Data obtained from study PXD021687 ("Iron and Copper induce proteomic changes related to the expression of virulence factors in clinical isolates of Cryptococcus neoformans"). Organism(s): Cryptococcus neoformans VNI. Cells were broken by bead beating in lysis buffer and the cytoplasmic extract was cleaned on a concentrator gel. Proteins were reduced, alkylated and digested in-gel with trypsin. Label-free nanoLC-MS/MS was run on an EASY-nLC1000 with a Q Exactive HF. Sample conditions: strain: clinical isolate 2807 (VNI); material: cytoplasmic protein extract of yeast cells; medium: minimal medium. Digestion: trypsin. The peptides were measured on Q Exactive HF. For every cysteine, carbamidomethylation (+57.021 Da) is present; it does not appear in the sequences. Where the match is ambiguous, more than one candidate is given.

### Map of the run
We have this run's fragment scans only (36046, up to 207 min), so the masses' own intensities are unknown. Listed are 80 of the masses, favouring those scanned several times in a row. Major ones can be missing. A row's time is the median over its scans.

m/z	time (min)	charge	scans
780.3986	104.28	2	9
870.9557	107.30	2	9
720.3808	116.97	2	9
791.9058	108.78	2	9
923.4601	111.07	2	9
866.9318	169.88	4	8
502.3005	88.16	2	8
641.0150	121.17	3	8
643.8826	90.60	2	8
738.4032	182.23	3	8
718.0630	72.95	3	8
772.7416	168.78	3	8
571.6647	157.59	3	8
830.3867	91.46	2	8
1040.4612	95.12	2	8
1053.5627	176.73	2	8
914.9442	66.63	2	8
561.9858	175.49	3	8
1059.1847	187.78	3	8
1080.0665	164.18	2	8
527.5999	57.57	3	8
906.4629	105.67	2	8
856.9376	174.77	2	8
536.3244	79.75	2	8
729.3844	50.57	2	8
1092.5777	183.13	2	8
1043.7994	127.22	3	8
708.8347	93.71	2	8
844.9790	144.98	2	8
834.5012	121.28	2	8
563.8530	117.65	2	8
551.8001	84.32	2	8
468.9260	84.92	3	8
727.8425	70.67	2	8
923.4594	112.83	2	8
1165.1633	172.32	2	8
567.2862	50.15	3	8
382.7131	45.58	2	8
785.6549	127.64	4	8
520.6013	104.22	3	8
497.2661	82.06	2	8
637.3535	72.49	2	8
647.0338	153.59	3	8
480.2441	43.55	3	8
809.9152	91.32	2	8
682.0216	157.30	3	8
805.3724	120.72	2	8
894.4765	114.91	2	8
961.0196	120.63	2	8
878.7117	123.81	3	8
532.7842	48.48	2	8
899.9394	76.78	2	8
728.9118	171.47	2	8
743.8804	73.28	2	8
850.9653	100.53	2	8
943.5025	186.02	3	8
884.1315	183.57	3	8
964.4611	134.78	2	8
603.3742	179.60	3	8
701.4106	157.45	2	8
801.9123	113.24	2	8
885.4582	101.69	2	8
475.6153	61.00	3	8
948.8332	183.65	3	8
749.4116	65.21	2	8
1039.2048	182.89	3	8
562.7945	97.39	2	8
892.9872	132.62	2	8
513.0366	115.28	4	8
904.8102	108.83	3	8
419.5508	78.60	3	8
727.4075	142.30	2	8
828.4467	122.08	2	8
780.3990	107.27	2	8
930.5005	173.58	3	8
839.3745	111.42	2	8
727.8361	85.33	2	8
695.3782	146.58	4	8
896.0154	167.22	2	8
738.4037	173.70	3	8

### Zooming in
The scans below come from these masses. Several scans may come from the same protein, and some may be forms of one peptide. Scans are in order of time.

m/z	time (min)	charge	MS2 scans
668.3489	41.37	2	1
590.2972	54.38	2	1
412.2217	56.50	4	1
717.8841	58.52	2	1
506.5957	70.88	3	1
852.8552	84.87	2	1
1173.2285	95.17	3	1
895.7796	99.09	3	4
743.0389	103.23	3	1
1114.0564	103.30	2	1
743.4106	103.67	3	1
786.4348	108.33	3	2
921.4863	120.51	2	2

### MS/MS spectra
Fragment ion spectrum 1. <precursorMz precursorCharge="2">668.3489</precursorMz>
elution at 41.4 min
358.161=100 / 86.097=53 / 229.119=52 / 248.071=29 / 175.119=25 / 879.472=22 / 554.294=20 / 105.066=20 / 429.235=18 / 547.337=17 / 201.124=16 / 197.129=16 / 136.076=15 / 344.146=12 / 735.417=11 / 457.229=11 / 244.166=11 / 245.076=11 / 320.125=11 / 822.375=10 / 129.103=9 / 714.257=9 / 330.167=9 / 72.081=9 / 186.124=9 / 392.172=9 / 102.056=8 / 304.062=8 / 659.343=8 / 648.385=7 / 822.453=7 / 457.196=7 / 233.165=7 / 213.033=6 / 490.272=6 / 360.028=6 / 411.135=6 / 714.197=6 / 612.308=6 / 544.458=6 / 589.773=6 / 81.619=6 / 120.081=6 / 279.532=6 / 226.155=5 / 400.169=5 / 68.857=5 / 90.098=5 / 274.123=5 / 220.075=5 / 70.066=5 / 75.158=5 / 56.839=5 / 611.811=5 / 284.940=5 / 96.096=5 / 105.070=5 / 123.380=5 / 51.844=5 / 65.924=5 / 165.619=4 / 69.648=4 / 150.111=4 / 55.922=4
Suggested sequence: IDEVGSSTPFKR [very high, 99%]
Protein: Glucosidase II subunit alpha (CNAG_04033, J9VH90)
Peak labels: imm(P) (70.066), imm(V) (72.081), imm(L/I) (86.097), imm(E) (102.056), imm(F) (120.081), y1 (175.119), a2 (201.124), b2 (229.119), int. DE (245.076), a3 (330.167), int. DEV (344.146), b3 (358.161), a4 (429.235), b4 (457.229), y4 (547.337), y10^2 (554.294), y11^2 (611.811), y11^2 13C (612.308), y5 (648.385), precursor-H2O^2 (659.343), y6 (735.417), y7 (822.453), y8 (879.472)

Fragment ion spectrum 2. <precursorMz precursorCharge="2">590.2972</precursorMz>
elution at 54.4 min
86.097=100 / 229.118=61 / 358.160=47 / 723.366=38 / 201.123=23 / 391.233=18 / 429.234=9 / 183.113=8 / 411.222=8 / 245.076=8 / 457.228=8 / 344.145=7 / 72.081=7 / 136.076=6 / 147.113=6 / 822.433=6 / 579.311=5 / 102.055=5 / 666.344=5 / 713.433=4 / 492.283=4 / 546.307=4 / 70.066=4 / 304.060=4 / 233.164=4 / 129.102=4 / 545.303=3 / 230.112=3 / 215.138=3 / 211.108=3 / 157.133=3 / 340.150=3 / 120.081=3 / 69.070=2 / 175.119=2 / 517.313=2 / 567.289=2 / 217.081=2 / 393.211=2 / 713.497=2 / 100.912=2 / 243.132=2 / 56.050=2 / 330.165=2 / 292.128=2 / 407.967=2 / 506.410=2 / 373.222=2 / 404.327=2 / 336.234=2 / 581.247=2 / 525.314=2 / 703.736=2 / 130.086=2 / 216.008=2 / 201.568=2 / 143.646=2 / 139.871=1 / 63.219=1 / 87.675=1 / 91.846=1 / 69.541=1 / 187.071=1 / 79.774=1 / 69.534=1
Against scan 1, the neutral mass is about 156.10 Da lighter. The peaks in common include scan 1's b2, b3 and b4. Shifted by that mass: that scan's y4 to 391.233 (y3 here), y5 to 492.283 (y4 here), y6 to 579.311 (y5 here), y7 to 666.344 (y6 here), y8 to 723.366 (y7 here).
Suggested sequence: IDEVGSSTPFK [very high, 99%]
Protein: Glucosidase II subunit alpha (CNAG_04033, J9VH90)
Peak labels: imm(P) (70.066), imm(V) (72.081), imm(L/I) (86.097), imm(E) (102.055), imm(F) (120.081), y1-H2O (129.102), y1-NH3 (130.086), y1 (147.113), a2 (201.123), b2-H2O (211.108), int. DE-CO (217.081), b2 (229.118), int. DE (245.076), a3 (330.165), b3-H2O (340.150), int. DEV (344.145), b3 (358.160), y3-H2O (373.222), y3 (391.233), a4 (429.234), b4 (457.228), y4 (492.283), y5 (579.311), y6 (666.344), y7 (723.366), y8 (822.433)

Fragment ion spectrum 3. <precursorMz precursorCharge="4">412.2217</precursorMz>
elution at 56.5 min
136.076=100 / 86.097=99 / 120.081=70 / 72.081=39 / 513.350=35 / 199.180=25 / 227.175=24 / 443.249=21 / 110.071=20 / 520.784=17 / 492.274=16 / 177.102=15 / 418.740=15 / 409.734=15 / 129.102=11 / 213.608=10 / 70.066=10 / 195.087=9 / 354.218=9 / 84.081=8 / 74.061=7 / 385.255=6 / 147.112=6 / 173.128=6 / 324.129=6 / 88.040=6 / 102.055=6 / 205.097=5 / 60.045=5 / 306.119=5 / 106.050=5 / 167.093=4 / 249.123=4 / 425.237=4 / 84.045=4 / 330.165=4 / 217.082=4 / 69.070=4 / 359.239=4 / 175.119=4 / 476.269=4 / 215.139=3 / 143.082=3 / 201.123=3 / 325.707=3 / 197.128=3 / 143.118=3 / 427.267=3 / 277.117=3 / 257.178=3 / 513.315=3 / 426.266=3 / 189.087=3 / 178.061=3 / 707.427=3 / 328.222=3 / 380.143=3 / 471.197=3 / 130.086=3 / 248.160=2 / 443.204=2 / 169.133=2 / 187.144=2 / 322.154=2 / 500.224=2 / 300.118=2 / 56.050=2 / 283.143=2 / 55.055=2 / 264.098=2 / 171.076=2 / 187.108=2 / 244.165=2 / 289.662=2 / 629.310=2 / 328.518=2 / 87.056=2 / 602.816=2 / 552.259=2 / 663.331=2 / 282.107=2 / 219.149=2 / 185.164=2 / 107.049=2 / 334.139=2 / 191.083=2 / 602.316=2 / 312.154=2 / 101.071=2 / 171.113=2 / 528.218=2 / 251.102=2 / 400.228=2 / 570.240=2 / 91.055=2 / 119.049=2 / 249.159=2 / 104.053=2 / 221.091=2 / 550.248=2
Suggested sequence: ILTDYGFEGHPLRK [very high, 99%]
Protein: NADH dehydrogenase (Ubiquinone) Fe-S protein 3 (CNAG_07177, J9VP03)
Peak labels: imm(P) (70.066), y1^2 (74.061), imm(E-H2O) (84.045), imm(K-NH3) (84.081), imm(L/I) (86.097), imm(D) (88.040), imm(E) (102.055), imm(H) (110.071), imm(F) (120.081), y1-H2O (129.102), y1-NH3 (130.086), imm(Y) (136.076), y1 (147.112), int. GH-CO (167.093), int. GF-CO (177.102), int. LT-CO (187.144), int. TD-CO (189.087), int. GH (195.087), int. LT-H2O (197.128), a2 (199.180), int. GF (205.097), int. LT (215.139), int. TD (217.082), int. YG (221.091), b2 (227.175), int. FE-CO (249.123), y4^2 (257.178), int. FE (277.117), int. EGH-H2O (306.119), int. LTD-H2O (312.154), int. EGH (324.129), y5^2 (325.707), b3 (328.222), y8^3 (328.518), int. LTD (330.165), int. GFE (334.139), y6^2 (354.218), int. TDY (380.143), y7-H2O^2 (409.734), y7^2 (418.740), b4-H2O (425.237), b4 (443.249), int. FEGH (471.197), y8^2 (492.274), y4 (513.350), y9^2 (520.784), y10^2 (602.316), y10^2 13C (602.816), b6 (663.331), y6 (707.427)

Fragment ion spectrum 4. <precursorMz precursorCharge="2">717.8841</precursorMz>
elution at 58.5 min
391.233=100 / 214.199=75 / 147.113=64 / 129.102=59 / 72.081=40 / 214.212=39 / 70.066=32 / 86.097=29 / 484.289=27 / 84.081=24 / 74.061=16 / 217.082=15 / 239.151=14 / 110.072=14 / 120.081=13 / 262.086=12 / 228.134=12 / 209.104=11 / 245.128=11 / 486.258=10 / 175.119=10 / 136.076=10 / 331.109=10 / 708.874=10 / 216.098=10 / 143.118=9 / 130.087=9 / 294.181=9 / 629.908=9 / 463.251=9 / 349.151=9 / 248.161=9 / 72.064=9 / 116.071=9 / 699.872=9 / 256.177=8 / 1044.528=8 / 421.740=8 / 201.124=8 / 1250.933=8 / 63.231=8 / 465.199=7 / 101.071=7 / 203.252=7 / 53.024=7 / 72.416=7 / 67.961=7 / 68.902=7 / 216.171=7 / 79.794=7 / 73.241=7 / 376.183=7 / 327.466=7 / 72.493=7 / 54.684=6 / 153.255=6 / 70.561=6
Compared with scan 2, this peptide measures about 255.17 Da heavier. Recurring here: scan 2's y1 and y3. Moved by the same mass: scan 2's b2 to 484.289 (b4 here).
Suggested sequence: VRIDEVGSSTPFK [high, 90%]
Protein: Glucosidase II subunit alpha (CNAG_04033, J9VH90)
Peak labels: imm(P) (70.066), imm(V) (72.081), imm(T) (74.061), imm(K-NH3) (84.081), imm(L/I) (86.097), imm(F) (120.081), y1-H2O (129.102), y1-NH3 (130.087), y1 (147.113), b2-NH3 (239.151), b2 (256.177), y2 (294.181), y3 (391.233), b4 (484.289), precursor-H2O^2 (708.874), b10 (1044.528)

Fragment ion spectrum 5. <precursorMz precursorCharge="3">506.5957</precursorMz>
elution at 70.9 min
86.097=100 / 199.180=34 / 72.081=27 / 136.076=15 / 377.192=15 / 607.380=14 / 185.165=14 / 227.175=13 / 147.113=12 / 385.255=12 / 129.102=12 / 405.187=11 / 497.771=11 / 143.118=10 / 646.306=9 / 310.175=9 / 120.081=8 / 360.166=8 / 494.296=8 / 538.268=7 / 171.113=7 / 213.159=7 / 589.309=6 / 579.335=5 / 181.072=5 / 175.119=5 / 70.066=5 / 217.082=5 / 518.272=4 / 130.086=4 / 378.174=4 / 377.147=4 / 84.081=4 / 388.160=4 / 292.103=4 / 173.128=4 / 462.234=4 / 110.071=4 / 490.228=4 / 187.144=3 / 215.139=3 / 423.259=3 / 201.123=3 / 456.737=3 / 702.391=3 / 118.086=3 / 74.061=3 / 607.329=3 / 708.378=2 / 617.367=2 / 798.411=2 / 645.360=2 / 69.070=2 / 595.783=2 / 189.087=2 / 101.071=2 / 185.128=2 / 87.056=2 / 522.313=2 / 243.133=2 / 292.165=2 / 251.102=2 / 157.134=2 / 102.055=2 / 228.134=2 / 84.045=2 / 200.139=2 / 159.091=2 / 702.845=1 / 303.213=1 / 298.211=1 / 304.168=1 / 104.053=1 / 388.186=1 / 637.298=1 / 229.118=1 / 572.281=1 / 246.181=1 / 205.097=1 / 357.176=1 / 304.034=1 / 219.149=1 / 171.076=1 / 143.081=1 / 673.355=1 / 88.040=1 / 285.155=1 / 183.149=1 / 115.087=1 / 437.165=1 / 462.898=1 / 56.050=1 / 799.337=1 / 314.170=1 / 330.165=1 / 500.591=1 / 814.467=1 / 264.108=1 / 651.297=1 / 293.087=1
Relative to scan 3, the neutral mass is about 128.09 Da lighter. Recurring here: scan 3's b2. Shifted by that mass, divided by the ion's charge: that scan's y4 to 385.255 (y3 here), y6 to 579.335 (y5 here), y9^2 to 456.737 (y8^2 here), y10^2 to 538.268 (y9^2 here).
Suggested sequence: ILTDYGFEGHPLR [very high, 99%]
Protein: NADH dehydrogenase (Ubiquinone) Fe-S protein 3 (CNAG_07177, J9VP03)
Peak labels: imm(P) (70.066), imm(T) (74.061), imm(E-H2O) (84.045), imm(L/I) (86.097), imm(D) (88.040), imm(E) (102.055), imm(H) (110.071), imm(F) (120.081), imm(Y) (136.076), y1 (175.119), int. LT-CO (187.144), int. TD-CO (189.087), a2 (199.180), int. GF (205.097), int. LT (215.139), int. TD (217.082), b2 (227.175), int. LTD (330.165), y3 (385.255), int. TDYG (437.165), y8^2 (456.737), precursor-H2O^3 (500.591), y4 (522.313), y9^2 (538.268), y5 (579.335), y10^2 (595.783), y11-H2O^2 (637.298), y11^2 (646.306), y12^2 (702.845), y6 (708.378)

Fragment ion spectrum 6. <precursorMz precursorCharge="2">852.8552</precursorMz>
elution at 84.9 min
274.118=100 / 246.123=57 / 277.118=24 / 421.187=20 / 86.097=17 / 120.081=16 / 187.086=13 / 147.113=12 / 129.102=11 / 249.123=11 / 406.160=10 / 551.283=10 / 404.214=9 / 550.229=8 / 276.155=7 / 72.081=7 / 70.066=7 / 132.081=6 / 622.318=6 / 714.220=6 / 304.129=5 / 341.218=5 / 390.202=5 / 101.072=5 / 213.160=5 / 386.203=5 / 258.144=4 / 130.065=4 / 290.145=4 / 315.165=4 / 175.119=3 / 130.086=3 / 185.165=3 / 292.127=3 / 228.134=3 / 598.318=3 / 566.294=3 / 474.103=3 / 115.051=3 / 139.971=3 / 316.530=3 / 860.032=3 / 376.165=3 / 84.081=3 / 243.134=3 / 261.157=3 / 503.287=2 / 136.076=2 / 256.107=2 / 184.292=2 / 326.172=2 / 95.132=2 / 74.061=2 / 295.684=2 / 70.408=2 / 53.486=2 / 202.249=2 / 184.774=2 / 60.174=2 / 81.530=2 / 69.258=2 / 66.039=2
Suggested sequence: SWFEESDSDAFQEK [very high, 99%]
Protein: Glucosidase II subunit alpha (CNAG_04033, J9VH90)
Peak labels: imm(K-NH3) (84.081), imm(Q) (101.072), imm(F) (120.081), y1-H2O (129.102), y1-NH3 (130.086), y1 (147.113), a2 (246.123), int. FE-CO (249.123), b2-H2O (256.107), y2-H2O (258.144), b2 (274.118), y2 (276.155), int. FE (277.118), y3-H2O (386.203), y3 (404.214), int. FEE (406.160), b3 (421.187), b4 (550.229), y4 (551.283), y5 (622.318)

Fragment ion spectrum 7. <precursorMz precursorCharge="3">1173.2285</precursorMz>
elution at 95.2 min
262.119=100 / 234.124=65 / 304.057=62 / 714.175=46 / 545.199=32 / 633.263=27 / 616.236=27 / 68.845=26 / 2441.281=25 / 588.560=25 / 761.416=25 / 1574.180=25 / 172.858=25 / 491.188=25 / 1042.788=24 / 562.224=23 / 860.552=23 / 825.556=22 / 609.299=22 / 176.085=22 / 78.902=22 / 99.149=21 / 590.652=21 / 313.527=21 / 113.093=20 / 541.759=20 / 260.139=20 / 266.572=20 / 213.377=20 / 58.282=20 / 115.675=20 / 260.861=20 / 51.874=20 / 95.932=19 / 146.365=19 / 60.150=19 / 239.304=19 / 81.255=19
Suggested sequence: NFNDAASPWEQVGGGDPAAKPQEYNIPPPPEPK [low, 60%]
Protein: NADH dehydrogenase (Ubiquinone) Fe-S protein 3 (CNAG_07177, J9VP03), if the peptide is right
Peak labels: a2 (234.124), b2 (262.119), b4 (491.188), b5-NH3 (545.199), b5 (562.224), b6-NH3 (616.236), b6 (633.263), y7 (761.416)

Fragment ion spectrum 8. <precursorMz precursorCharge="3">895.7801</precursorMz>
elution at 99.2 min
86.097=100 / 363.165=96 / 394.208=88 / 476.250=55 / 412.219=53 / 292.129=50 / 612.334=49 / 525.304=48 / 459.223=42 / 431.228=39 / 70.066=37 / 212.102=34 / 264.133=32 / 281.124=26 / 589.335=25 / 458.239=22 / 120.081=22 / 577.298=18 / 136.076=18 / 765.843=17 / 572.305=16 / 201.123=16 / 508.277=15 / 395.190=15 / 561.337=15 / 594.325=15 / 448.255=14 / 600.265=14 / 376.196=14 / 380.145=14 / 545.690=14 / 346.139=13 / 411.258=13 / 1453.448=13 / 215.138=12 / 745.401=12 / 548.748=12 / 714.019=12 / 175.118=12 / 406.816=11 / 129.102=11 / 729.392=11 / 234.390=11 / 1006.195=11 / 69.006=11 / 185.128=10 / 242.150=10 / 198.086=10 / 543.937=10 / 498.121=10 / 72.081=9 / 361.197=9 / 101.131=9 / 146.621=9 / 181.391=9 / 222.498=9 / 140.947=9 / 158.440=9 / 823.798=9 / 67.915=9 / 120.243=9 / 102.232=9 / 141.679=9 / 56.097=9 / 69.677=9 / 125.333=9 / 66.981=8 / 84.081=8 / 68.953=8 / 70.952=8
Suggested sequence: QYAILTGPTPLPPQWSTAYHQCR [high, 90%]
Protein: Glucosidase II subunit alpha (CNAG_04033, J9VH90)
Peak labels: imm(P) (70.066), imm(L/I) (86.097), imm(Y) (136.076), y1 (175.118), a2 (264.133), b2 (292.129), b3-NH3 (346.139), b3 (363.165), a4 (448.255), b4-H2O (458.239), b4-NH3 (459.223), b4 (476.250), a5 (561.337), b5-NH3 (572.305), b5 (589.335), y4 (600.265), b7-H2O (729.392), y12^2 (765.843)

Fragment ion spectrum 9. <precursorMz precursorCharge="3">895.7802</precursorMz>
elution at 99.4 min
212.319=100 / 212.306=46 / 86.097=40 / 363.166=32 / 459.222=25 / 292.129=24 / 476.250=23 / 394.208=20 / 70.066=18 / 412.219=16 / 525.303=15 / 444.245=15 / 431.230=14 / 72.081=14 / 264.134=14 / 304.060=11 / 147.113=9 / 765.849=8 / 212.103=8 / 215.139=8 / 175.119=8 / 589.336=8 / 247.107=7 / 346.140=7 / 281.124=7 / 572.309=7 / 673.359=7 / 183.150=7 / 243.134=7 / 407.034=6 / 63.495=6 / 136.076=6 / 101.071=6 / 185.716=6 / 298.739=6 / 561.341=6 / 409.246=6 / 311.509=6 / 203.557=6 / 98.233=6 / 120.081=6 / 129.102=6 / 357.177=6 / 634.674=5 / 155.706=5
Same precursor as scan 8 and at about the same time. Shared peaks include that scan's b2, b3, b4, b5, y1 and y12^2.
Suggested sequence: QYAILTGPTPLPPQWSTAYHQCR [high, 90%]
Protein: Glucosidase II subunit alpha (CNAG_04033, J9VH90)
Peak labels: imm(P) (70.066), imm(L/I) (86.097), a1 (101.071), imm(Y) (136.076), y1 (175.119), a2 (264.134), b2 (292.129), b3-NH3 (346.140), int. TGPT (357.177), b3 (363.166), int. PTPL (409.246), b4-NH3 (459.222), b4 (476.250), a5 (561.341), b5-NH3 (572.309), b5 (589.336), b6-NH3 (673.359), y12^2 (765.849)

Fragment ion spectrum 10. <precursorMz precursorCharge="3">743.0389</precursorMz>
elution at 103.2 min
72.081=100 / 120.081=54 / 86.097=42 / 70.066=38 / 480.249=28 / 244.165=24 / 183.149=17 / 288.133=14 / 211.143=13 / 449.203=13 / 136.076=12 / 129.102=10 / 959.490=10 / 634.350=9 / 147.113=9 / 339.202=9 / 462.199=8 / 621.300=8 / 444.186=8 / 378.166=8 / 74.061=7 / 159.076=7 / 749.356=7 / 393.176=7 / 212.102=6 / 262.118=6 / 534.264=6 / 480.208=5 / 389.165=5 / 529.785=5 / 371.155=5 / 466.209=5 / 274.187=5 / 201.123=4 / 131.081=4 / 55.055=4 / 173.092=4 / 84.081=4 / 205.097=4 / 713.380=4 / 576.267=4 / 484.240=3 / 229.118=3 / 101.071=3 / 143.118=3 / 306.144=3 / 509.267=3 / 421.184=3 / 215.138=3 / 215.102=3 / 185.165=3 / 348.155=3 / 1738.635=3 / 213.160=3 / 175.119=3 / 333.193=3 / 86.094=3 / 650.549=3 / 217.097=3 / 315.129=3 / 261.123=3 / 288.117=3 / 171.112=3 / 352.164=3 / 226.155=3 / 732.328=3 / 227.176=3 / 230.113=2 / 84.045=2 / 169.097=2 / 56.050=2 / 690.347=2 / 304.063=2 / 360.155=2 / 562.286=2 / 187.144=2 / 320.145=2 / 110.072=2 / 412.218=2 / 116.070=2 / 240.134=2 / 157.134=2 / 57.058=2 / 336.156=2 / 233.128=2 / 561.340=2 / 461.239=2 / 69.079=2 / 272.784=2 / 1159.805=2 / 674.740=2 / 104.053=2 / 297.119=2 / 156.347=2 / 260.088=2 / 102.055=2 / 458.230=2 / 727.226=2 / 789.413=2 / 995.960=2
Suggested sequence: GTFSSPYSLGTAVPIQSGGSWK [very high, 99%]
Protein: Glucosidase II subunit alpha (CNAG_04033, J9VH90)
Peak labels: imm(P) (70.066), imm(V) (72.081), y1^2 (74.061), imm(Q-NH3) (84.045), imm(K-NH3) (84.081), imm(L/I) (86.097), imm(Q) (101.071), imm(F) (120.081), y1-H2O (129.102), a2 (131.081), imm(Y) (136.076), int. LG-CO (143.118), y1 (147.113), b2 (159.076), int. LG (171.112), int. TA (173.092), int. PI-CO (183.149), int. SL (201.123), int. PI (211.143), int. GTA-H2O (212.102), int. GTA (230.113), int. PY-CO (233.128), int. PY (261.123), b3-H2O (288.133), b3 (306.144), y2 (333.193), int. TFS (336.156), int. PIQ (339.202), int. SPY (348.155), b4 (393.176), int. PYSL (461.239), b5-H2O (462.199), b5 (480.208), y9^2 (480.249), y10^2 (529.785), y5 (534.264), y6 (621.300), y20^3 (690.347), y7-NH3 (732.328), y7 (749.356), y9 (959.490)

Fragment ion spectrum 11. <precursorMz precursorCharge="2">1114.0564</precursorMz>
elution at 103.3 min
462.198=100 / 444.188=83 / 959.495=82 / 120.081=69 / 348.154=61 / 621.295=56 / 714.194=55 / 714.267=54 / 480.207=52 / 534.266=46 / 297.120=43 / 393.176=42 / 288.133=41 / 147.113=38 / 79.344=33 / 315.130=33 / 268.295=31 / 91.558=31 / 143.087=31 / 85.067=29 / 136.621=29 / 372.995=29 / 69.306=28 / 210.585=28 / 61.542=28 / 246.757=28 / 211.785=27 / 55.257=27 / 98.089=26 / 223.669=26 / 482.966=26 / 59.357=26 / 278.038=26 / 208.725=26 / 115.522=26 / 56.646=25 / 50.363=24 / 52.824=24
The same neutral mass as scan 10, at another charge and at about the same time. The peaks in common include scan 10's b4, b5, y1, y5, y6 and y9.
Suggested sequence: GTFSSPYSLGTAVPIQSGGSWK [high, 90%]
Protein: Glucosidase II subunit alpha (CNAG_04033, J9VH90)
Peak labels: imm(F) (120.081), y1 (147.113), b3-H2O (288.133), int. SPY (348.154), b4 (393.176), b5-H2O (462.198), b5 (480.207), y5 (534.266), y6 (621.295), y9 (959.495)

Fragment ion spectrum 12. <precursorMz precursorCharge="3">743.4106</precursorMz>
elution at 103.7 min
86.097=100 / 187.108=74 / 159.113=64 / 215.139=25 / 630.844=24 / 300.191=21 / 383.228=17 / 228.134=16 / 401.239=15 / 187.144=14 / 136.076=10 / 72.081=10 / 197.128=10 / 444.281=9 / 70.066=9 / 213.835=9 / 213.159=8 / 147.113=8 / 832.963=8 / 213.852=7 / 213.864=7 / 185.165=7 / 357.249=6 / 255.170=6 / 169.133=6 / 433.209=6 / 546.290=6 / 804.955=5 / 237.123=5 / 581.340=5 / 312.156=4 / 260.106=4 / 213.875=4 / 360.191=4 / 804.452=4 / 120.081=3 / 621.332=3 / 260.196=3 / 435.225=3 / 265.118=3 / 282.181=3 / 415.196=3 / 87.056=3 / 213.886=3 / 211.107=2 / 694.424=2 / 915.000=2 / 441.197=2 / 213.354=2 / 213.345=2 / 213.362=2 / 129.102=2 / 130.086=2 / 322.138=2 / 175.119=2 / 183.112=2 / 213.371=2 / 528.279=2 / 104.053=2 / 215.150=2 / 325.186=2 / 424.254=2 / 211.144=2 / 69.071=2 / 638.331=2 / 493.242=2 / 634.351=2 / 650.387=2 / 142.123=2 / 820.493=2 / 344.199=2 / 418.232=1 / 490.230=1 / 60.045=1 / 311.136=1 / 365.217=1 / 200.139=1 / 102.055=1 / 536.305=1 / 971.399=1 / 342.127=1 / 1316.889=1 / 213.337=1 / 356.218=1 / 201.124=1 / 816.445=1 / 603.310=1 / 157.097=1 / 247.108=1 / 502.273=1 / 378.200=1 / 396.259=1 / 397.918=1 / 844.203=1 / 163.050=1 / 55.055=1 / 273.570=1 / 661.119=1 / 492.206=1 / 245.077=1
Suggested sequence: SVITYGPSSSISLEIIHSPLK [very high, 99%]
Protein: Glucosidase II subunit alpha (CNAG_04033, J9VH90)
Peak labels: a1 (60.045), imm(P) (70.066), imm(V) (72.081), imm(L/I) (86.097), imm(E) (102.055), y1-H2O (129.102), y1-NH3 (130.086), imm(Y) (136.076), y1 (147.113), a2 (159.113), int. SI-H2O (183.112), int. VI-CO (185.165), b2 (187.108), int. IT-CO (187.144), int. IT-H2O (197.128), int. SI (201.124), int. PL (211.144), int. VI (213.159), int. IT (215.139), int. TY-CO (237.123), int. TY-H2O (247.108), y2 (260.196), int. TY (265.118), b3-H2O (282.181), b3 (300.191), int. TYG (322.138), int. LEI (356.218), y3 (357.249), int. ITY-H2O (360.191), int. ITY (378.200), b4-H2O (383.228), b4 (401.239), int. ITYG (435.225), y4 (444.281), b5-H2O (546.290), y5 (581.340), b6-H2O (603.310), y6 (694.424), y15^2 (804.452), y15^2 13C (804.955), y16^2 (832.963)

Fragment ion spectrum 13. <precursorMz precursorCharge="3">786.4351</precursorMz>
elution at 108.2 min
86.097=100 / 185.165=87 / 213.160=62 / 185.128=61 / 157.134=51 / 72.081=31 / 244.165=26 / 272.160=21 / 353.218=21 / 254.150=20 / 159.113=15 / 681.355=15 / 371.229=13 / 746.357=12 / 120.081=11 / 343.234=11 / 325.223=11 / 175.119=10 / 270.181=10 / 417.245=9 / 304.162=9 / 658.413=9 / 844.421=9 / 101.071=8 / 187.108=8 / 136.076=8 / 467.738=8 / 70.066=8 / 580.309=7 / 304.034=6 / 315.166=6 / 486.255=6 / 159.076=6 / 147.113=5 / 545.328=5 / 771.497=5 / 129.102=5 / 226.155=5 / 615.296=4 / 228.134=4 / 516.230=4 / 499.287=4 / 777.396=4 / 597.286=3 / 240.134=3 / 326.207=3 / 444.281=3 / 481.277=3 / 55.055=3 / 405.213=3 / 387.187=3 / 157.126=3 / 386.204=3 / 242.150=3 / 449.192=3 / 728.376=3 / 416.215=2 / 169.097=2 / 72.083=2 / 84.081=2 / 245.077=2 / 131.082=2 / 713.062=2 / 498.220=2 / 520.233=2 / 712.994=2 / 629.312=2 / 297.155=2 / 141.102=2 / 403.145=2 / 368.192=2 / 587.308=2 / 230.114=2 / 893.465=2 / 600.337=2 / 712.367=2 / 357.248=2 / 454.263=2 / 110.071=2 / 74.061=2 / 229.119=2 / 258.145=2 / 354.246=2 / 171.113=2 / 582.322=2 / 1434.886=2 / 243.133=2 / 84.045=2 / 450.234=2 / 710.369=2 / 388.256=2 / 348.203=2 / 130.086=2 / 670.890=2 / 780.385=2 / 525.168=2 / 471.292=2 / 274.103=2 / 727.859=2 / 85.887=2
Suggested sequence: LASVQTPLHQYGQYILTSLPK [very high, 99%]
Protein: NADH dehydrogenase (Ubiquinone) Fe-S protein 3 (CNAG_07177, J9VP03)
Peak labels: imm(P) (70.066), imm(V) (72.081), y1^2 (74.061), imm(Q-NH3) (84.045), imm(K-NH3) (84.081), imm(L/I) (86.097), imm(Q) (101.071), imm(H) (110.071), y1-H2O (129.102), y1-NH3 (130.086), int. AS-CO (131.082), imm(Y) (136.076), y1 (147.113), a2 (157.134), int. AS (159.076), int. SV-CO (159.113), int. SV-H2O (169.097), b2 (185.128), int. SV (187.108), y2-H2O (226.155), int. VQ (228.134), int. QT (230.114), int. ASV-H2O (240.134), y2 (244.165), b3-H2O (254.150), int. ASV (258.145), b3 (272.160), int. SVQ-H2O (297.155), int. SVQ (315.166), a4 (343.234), int. PLH (348.203), b4-H2O (353.218), y3 (357.248), b4 (371.229), int. ASVQ (386.204), int. QYI (405.213), int. SVQT (416.215), y4 (444.281), a5 (471.292), b5-H2O (481.277), b5 (499.287), y5 (545.328), b6-H2O (582.322), b6 (600.337), y6 (658.413), b13^2 (712.367), y7 (771.497)
Probable co-eluting peptide: VLGTDELYTYLER [z=2] - y1 (175.119), b2 (213.160), b3 (270.181), y2 (304.162), y3 (417.245), b5 (486.255), y4 (580.309), b6 (615.296), y5 (681.355), y6 (844.421)

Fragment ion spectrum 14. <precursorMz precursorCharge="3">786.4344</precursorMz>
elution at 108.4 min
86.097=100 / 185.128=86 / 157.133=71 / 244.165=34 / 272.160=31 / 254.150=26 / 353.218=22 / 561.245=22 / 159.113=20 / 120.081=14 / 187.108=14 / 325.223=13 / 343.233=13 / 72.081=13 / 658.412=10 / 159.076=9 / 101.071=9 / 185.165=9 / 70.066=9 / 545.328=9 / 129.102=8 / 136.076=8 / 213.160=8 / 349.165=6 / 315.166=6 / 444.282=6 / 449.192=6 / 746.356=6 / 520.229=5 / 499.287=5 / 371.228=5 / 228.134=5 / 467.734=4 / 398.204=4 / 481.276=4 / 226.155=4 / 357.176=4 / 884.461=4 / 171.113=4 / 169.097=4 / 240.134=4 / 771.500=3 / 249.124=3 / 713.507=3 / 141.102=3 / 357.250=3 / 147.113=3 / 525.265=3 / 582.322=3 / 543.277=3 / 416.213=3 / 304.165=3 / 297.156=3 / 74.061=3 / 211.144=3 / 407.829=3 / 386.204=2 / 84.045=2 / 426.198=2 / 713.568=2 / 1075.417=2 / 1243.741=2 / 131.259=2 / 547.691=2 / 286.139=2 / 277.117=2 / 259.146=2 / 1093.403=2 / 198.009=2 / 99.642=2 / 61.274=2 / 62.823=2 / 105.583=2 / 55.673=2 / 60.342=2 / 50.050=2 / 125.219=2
The same precursor as scan 13 and at about the same time. The peaks in common include scan 13's y1, y1^2, y2, y3, y4, y5, y6 and y7.
Suggested sequence: LASVQTPLHQYGQYILTSLPK [very high, 99%]
Protein: NADH dehydrogenase (Ubiquinone) Fe-S protein 3 (CNAG_07177, J9VP03)
Peak labels: imm(P) (70.066), imm(V) (72.081), y1^2 (74.061), imm(Q-NH3) (84.045), imm(L/I) (86.097), imm(Q) (101.071), y1-H2O (129.102), imm(Y) (136.076), y1 (147.113), a2 (157.133), int. AS (159.076), int. SV-CO (159.113), int. SV-H2O (169.097), b2 (185.128), int. SV (187.108), int. PL (211.144), y2-H2O (226.155), int. VQ (228.134), y2 (244.165), b3-H2O (254.150), b3 (272.160), int. SVQ-H2O (297.156), int. SVQ (315.166), a4 (343.233), b4-H2O (353.218), y3 (357.250), b4 (371.228), int. ASVQ (386.204), int. SVQT (416.213), y4 (444.282), b5-H2O (481.276), b5 (499.287), y5 (545.328), b6-H2O (582.322), y6 (658.412), y7 (771.500)

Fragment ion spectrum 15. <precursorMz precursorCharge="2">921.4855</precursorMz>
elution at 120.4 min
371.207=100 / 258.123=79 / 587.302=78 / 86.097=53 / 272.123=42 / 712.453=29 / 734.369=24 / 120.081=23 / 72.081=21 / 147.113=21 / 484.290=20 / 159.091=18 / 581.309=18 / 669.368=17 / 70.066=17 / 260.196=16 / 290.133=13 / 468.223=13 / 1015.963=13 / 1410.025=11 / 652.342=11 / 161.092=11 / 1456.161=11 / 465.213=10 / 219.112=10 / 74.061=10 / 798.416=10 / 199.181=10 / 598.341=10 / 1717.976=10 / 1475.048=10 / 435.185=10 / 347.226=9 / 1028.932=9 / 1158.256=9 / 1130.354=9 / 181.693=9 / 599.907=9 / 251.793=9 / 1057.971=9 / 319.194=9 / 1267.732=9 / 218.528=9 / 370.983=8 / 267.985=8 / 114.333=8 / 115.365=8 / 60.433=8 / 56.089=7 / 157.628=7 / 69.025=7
Suggested sequence: WALLNAEPDVDLSASLK [very high, 99%]
Protein: Glucosidase II subunit alpha (CNAG_04033, J9VH90)
Peak labels: imm(P) (70.066), imm(V) (72.081), imm(L/I) (86.097), y1 (147.113), imm(W) (159.091), b2 (258.123), y2 (260.196), y3 (347.226), b3 (371.207), b4 (484.290), b5-NH3 (581.309), y11^2 (587.302), b6-NH3 (652.342), b6 (669.368), b7 (798.416)

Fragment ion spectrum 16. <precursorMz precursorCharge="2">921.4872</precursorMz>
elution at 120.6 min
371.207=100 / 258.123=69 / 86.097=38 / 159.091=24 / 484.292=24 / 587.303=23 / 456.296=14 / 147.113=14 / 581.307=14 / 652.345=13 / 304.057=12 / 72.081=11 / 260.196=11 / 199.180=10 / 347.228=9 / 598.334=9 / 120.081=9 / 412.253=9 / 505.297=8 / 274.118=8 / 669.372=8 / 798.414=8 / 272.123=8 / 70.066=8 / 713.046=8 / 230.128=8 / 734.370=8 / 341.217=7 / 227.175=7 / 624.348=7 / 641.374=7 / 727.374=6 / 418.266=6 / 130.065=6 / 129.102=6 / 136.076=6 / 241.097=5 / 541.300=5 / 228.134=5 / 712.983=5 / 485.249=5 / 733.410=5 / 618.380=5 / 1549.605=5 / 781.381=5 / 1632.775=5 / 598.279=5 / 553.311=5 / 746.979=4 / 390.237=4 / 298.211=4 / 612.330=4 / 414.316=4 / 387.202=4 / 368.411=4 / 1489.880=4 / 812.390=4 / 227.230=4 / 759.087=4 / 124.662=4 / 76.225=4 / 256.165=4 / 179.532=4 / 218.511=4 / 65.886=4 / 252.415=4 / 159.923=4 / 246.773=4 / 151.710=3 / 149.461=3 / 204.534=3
The same precursor as scan 15 and at about the same time. Shared peaks include scan 15's b3, b4, b6, b7, y1, y2, y3 and y11^2.
Suggested sequence: WALLNAEPDVDLSASLK [very high, 99%]
Protein: Glucosidase II subunit alpha (CNAG_04033, J9VH90)
Peak labels: imm(P) (70.066), imm(V) (72.081), imm(L/I) (86.097), y1-H2O (129.102), y1 (147.113), imm(W) (159.091), int. LL-CO (199.180), int. LL (227.175), int. LN (228.134), a2 (230.128), b2 (258.123), y2 (260.196), int. ALL (298.211), int. LLN (341.217), y3 (347.228), b3 (371.207), int. ALLN (412.253), y4 (418.266), a4 (456.296), b4 (484.292), y5 (505.297), b5-NH3 (581.307), y11^2 (587.303), b5 (598.334), y6 (618.380), a6 (641.374), b6-NH3 (652.345), b6 (669.372), y14-H2O^2 (727.374), y7 (733.410), b7-NH3 (781.381), b7 (798.414)

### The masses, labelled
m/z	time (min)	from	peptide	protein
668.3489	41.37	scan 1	IDEVGSSTPFKR	Glucosidase II subunit alpha (J9VH90)
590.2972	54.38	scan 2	IDEVGSSTPFK	Glucosidase II subunit alpha (J9VH90)
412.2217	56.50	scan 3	ILTDYGFEGHPLRK	NADH dehydrogenase (Ubiquinone) Fe-S protein 3 (J9VP03)
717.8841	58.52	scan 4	VRIDEVGSSTPFK	Glucosidase II subunit alpha (J9VH90)
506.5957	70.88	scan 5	ILTDYGFEGHPLR	NADH dehydrogenase (Ubiquinone) Fe-S protein 3 (J9VP03)
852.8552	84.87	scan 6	SWFEESDSDAFQEK	Glucosidase II subunit alpha (J9VH90)
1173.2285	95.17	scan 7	NFNDAASPWEQVGGGDPAAKPQEYNIPPPPEPK (uncertain)	NADH dehydrogenase (Ubiquinone) Fe-S protein 3 (J9VP03), if the peptide is right
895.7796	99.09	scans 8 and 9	QYAILTGPTPLPPQWSTAYHQCR	Glucosidase II subunit alpha (J9VH90)
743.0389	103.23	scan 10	GTFSSPYSLGTAVPIQSGGSWK	Glucosidase II subunit alpha (J9VH90)
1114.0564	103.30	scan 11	GTFSSPYSLGTAVPIQSGGSWK	Glucosidase II subunit alpha (J9VH90)
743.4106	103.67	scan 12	SVITYGPSSSISLEIIHSPLK	Glucosidase II subunit alpha (J9VH90)
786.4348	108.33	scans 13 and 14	LASVQTPLHQYGQYILTSLPK	NADH dehydrogenase (Ubiquinone) Fe-S protein 3 (J9VP03)
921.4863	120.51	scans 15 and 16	WALLNAEPDVDLSASLK	Glucosidase II subunit alpha (J9VH90)

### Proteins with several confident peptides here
- Scans 1, 2, 4, 6, 8, 9, 10, 11, 12, 15 and 16: 8 peptides of Glucosidase II subunit alpha (CNAG_04033, J9VH90). These scans cover residues 54-75, 104-117, 124-140, 146-166, 218-231 and 366-388 of its 956 residues.
- Scans 3, 5, 13 and 14: 3 peptides of NADH dehydrogenase (Ubiquinone) Fe-S protein 3 (CNAG_07177, J9VP03). These scans cover residues 65-85 and 200-213 of its 282 residues. Scan 7 may belong here too.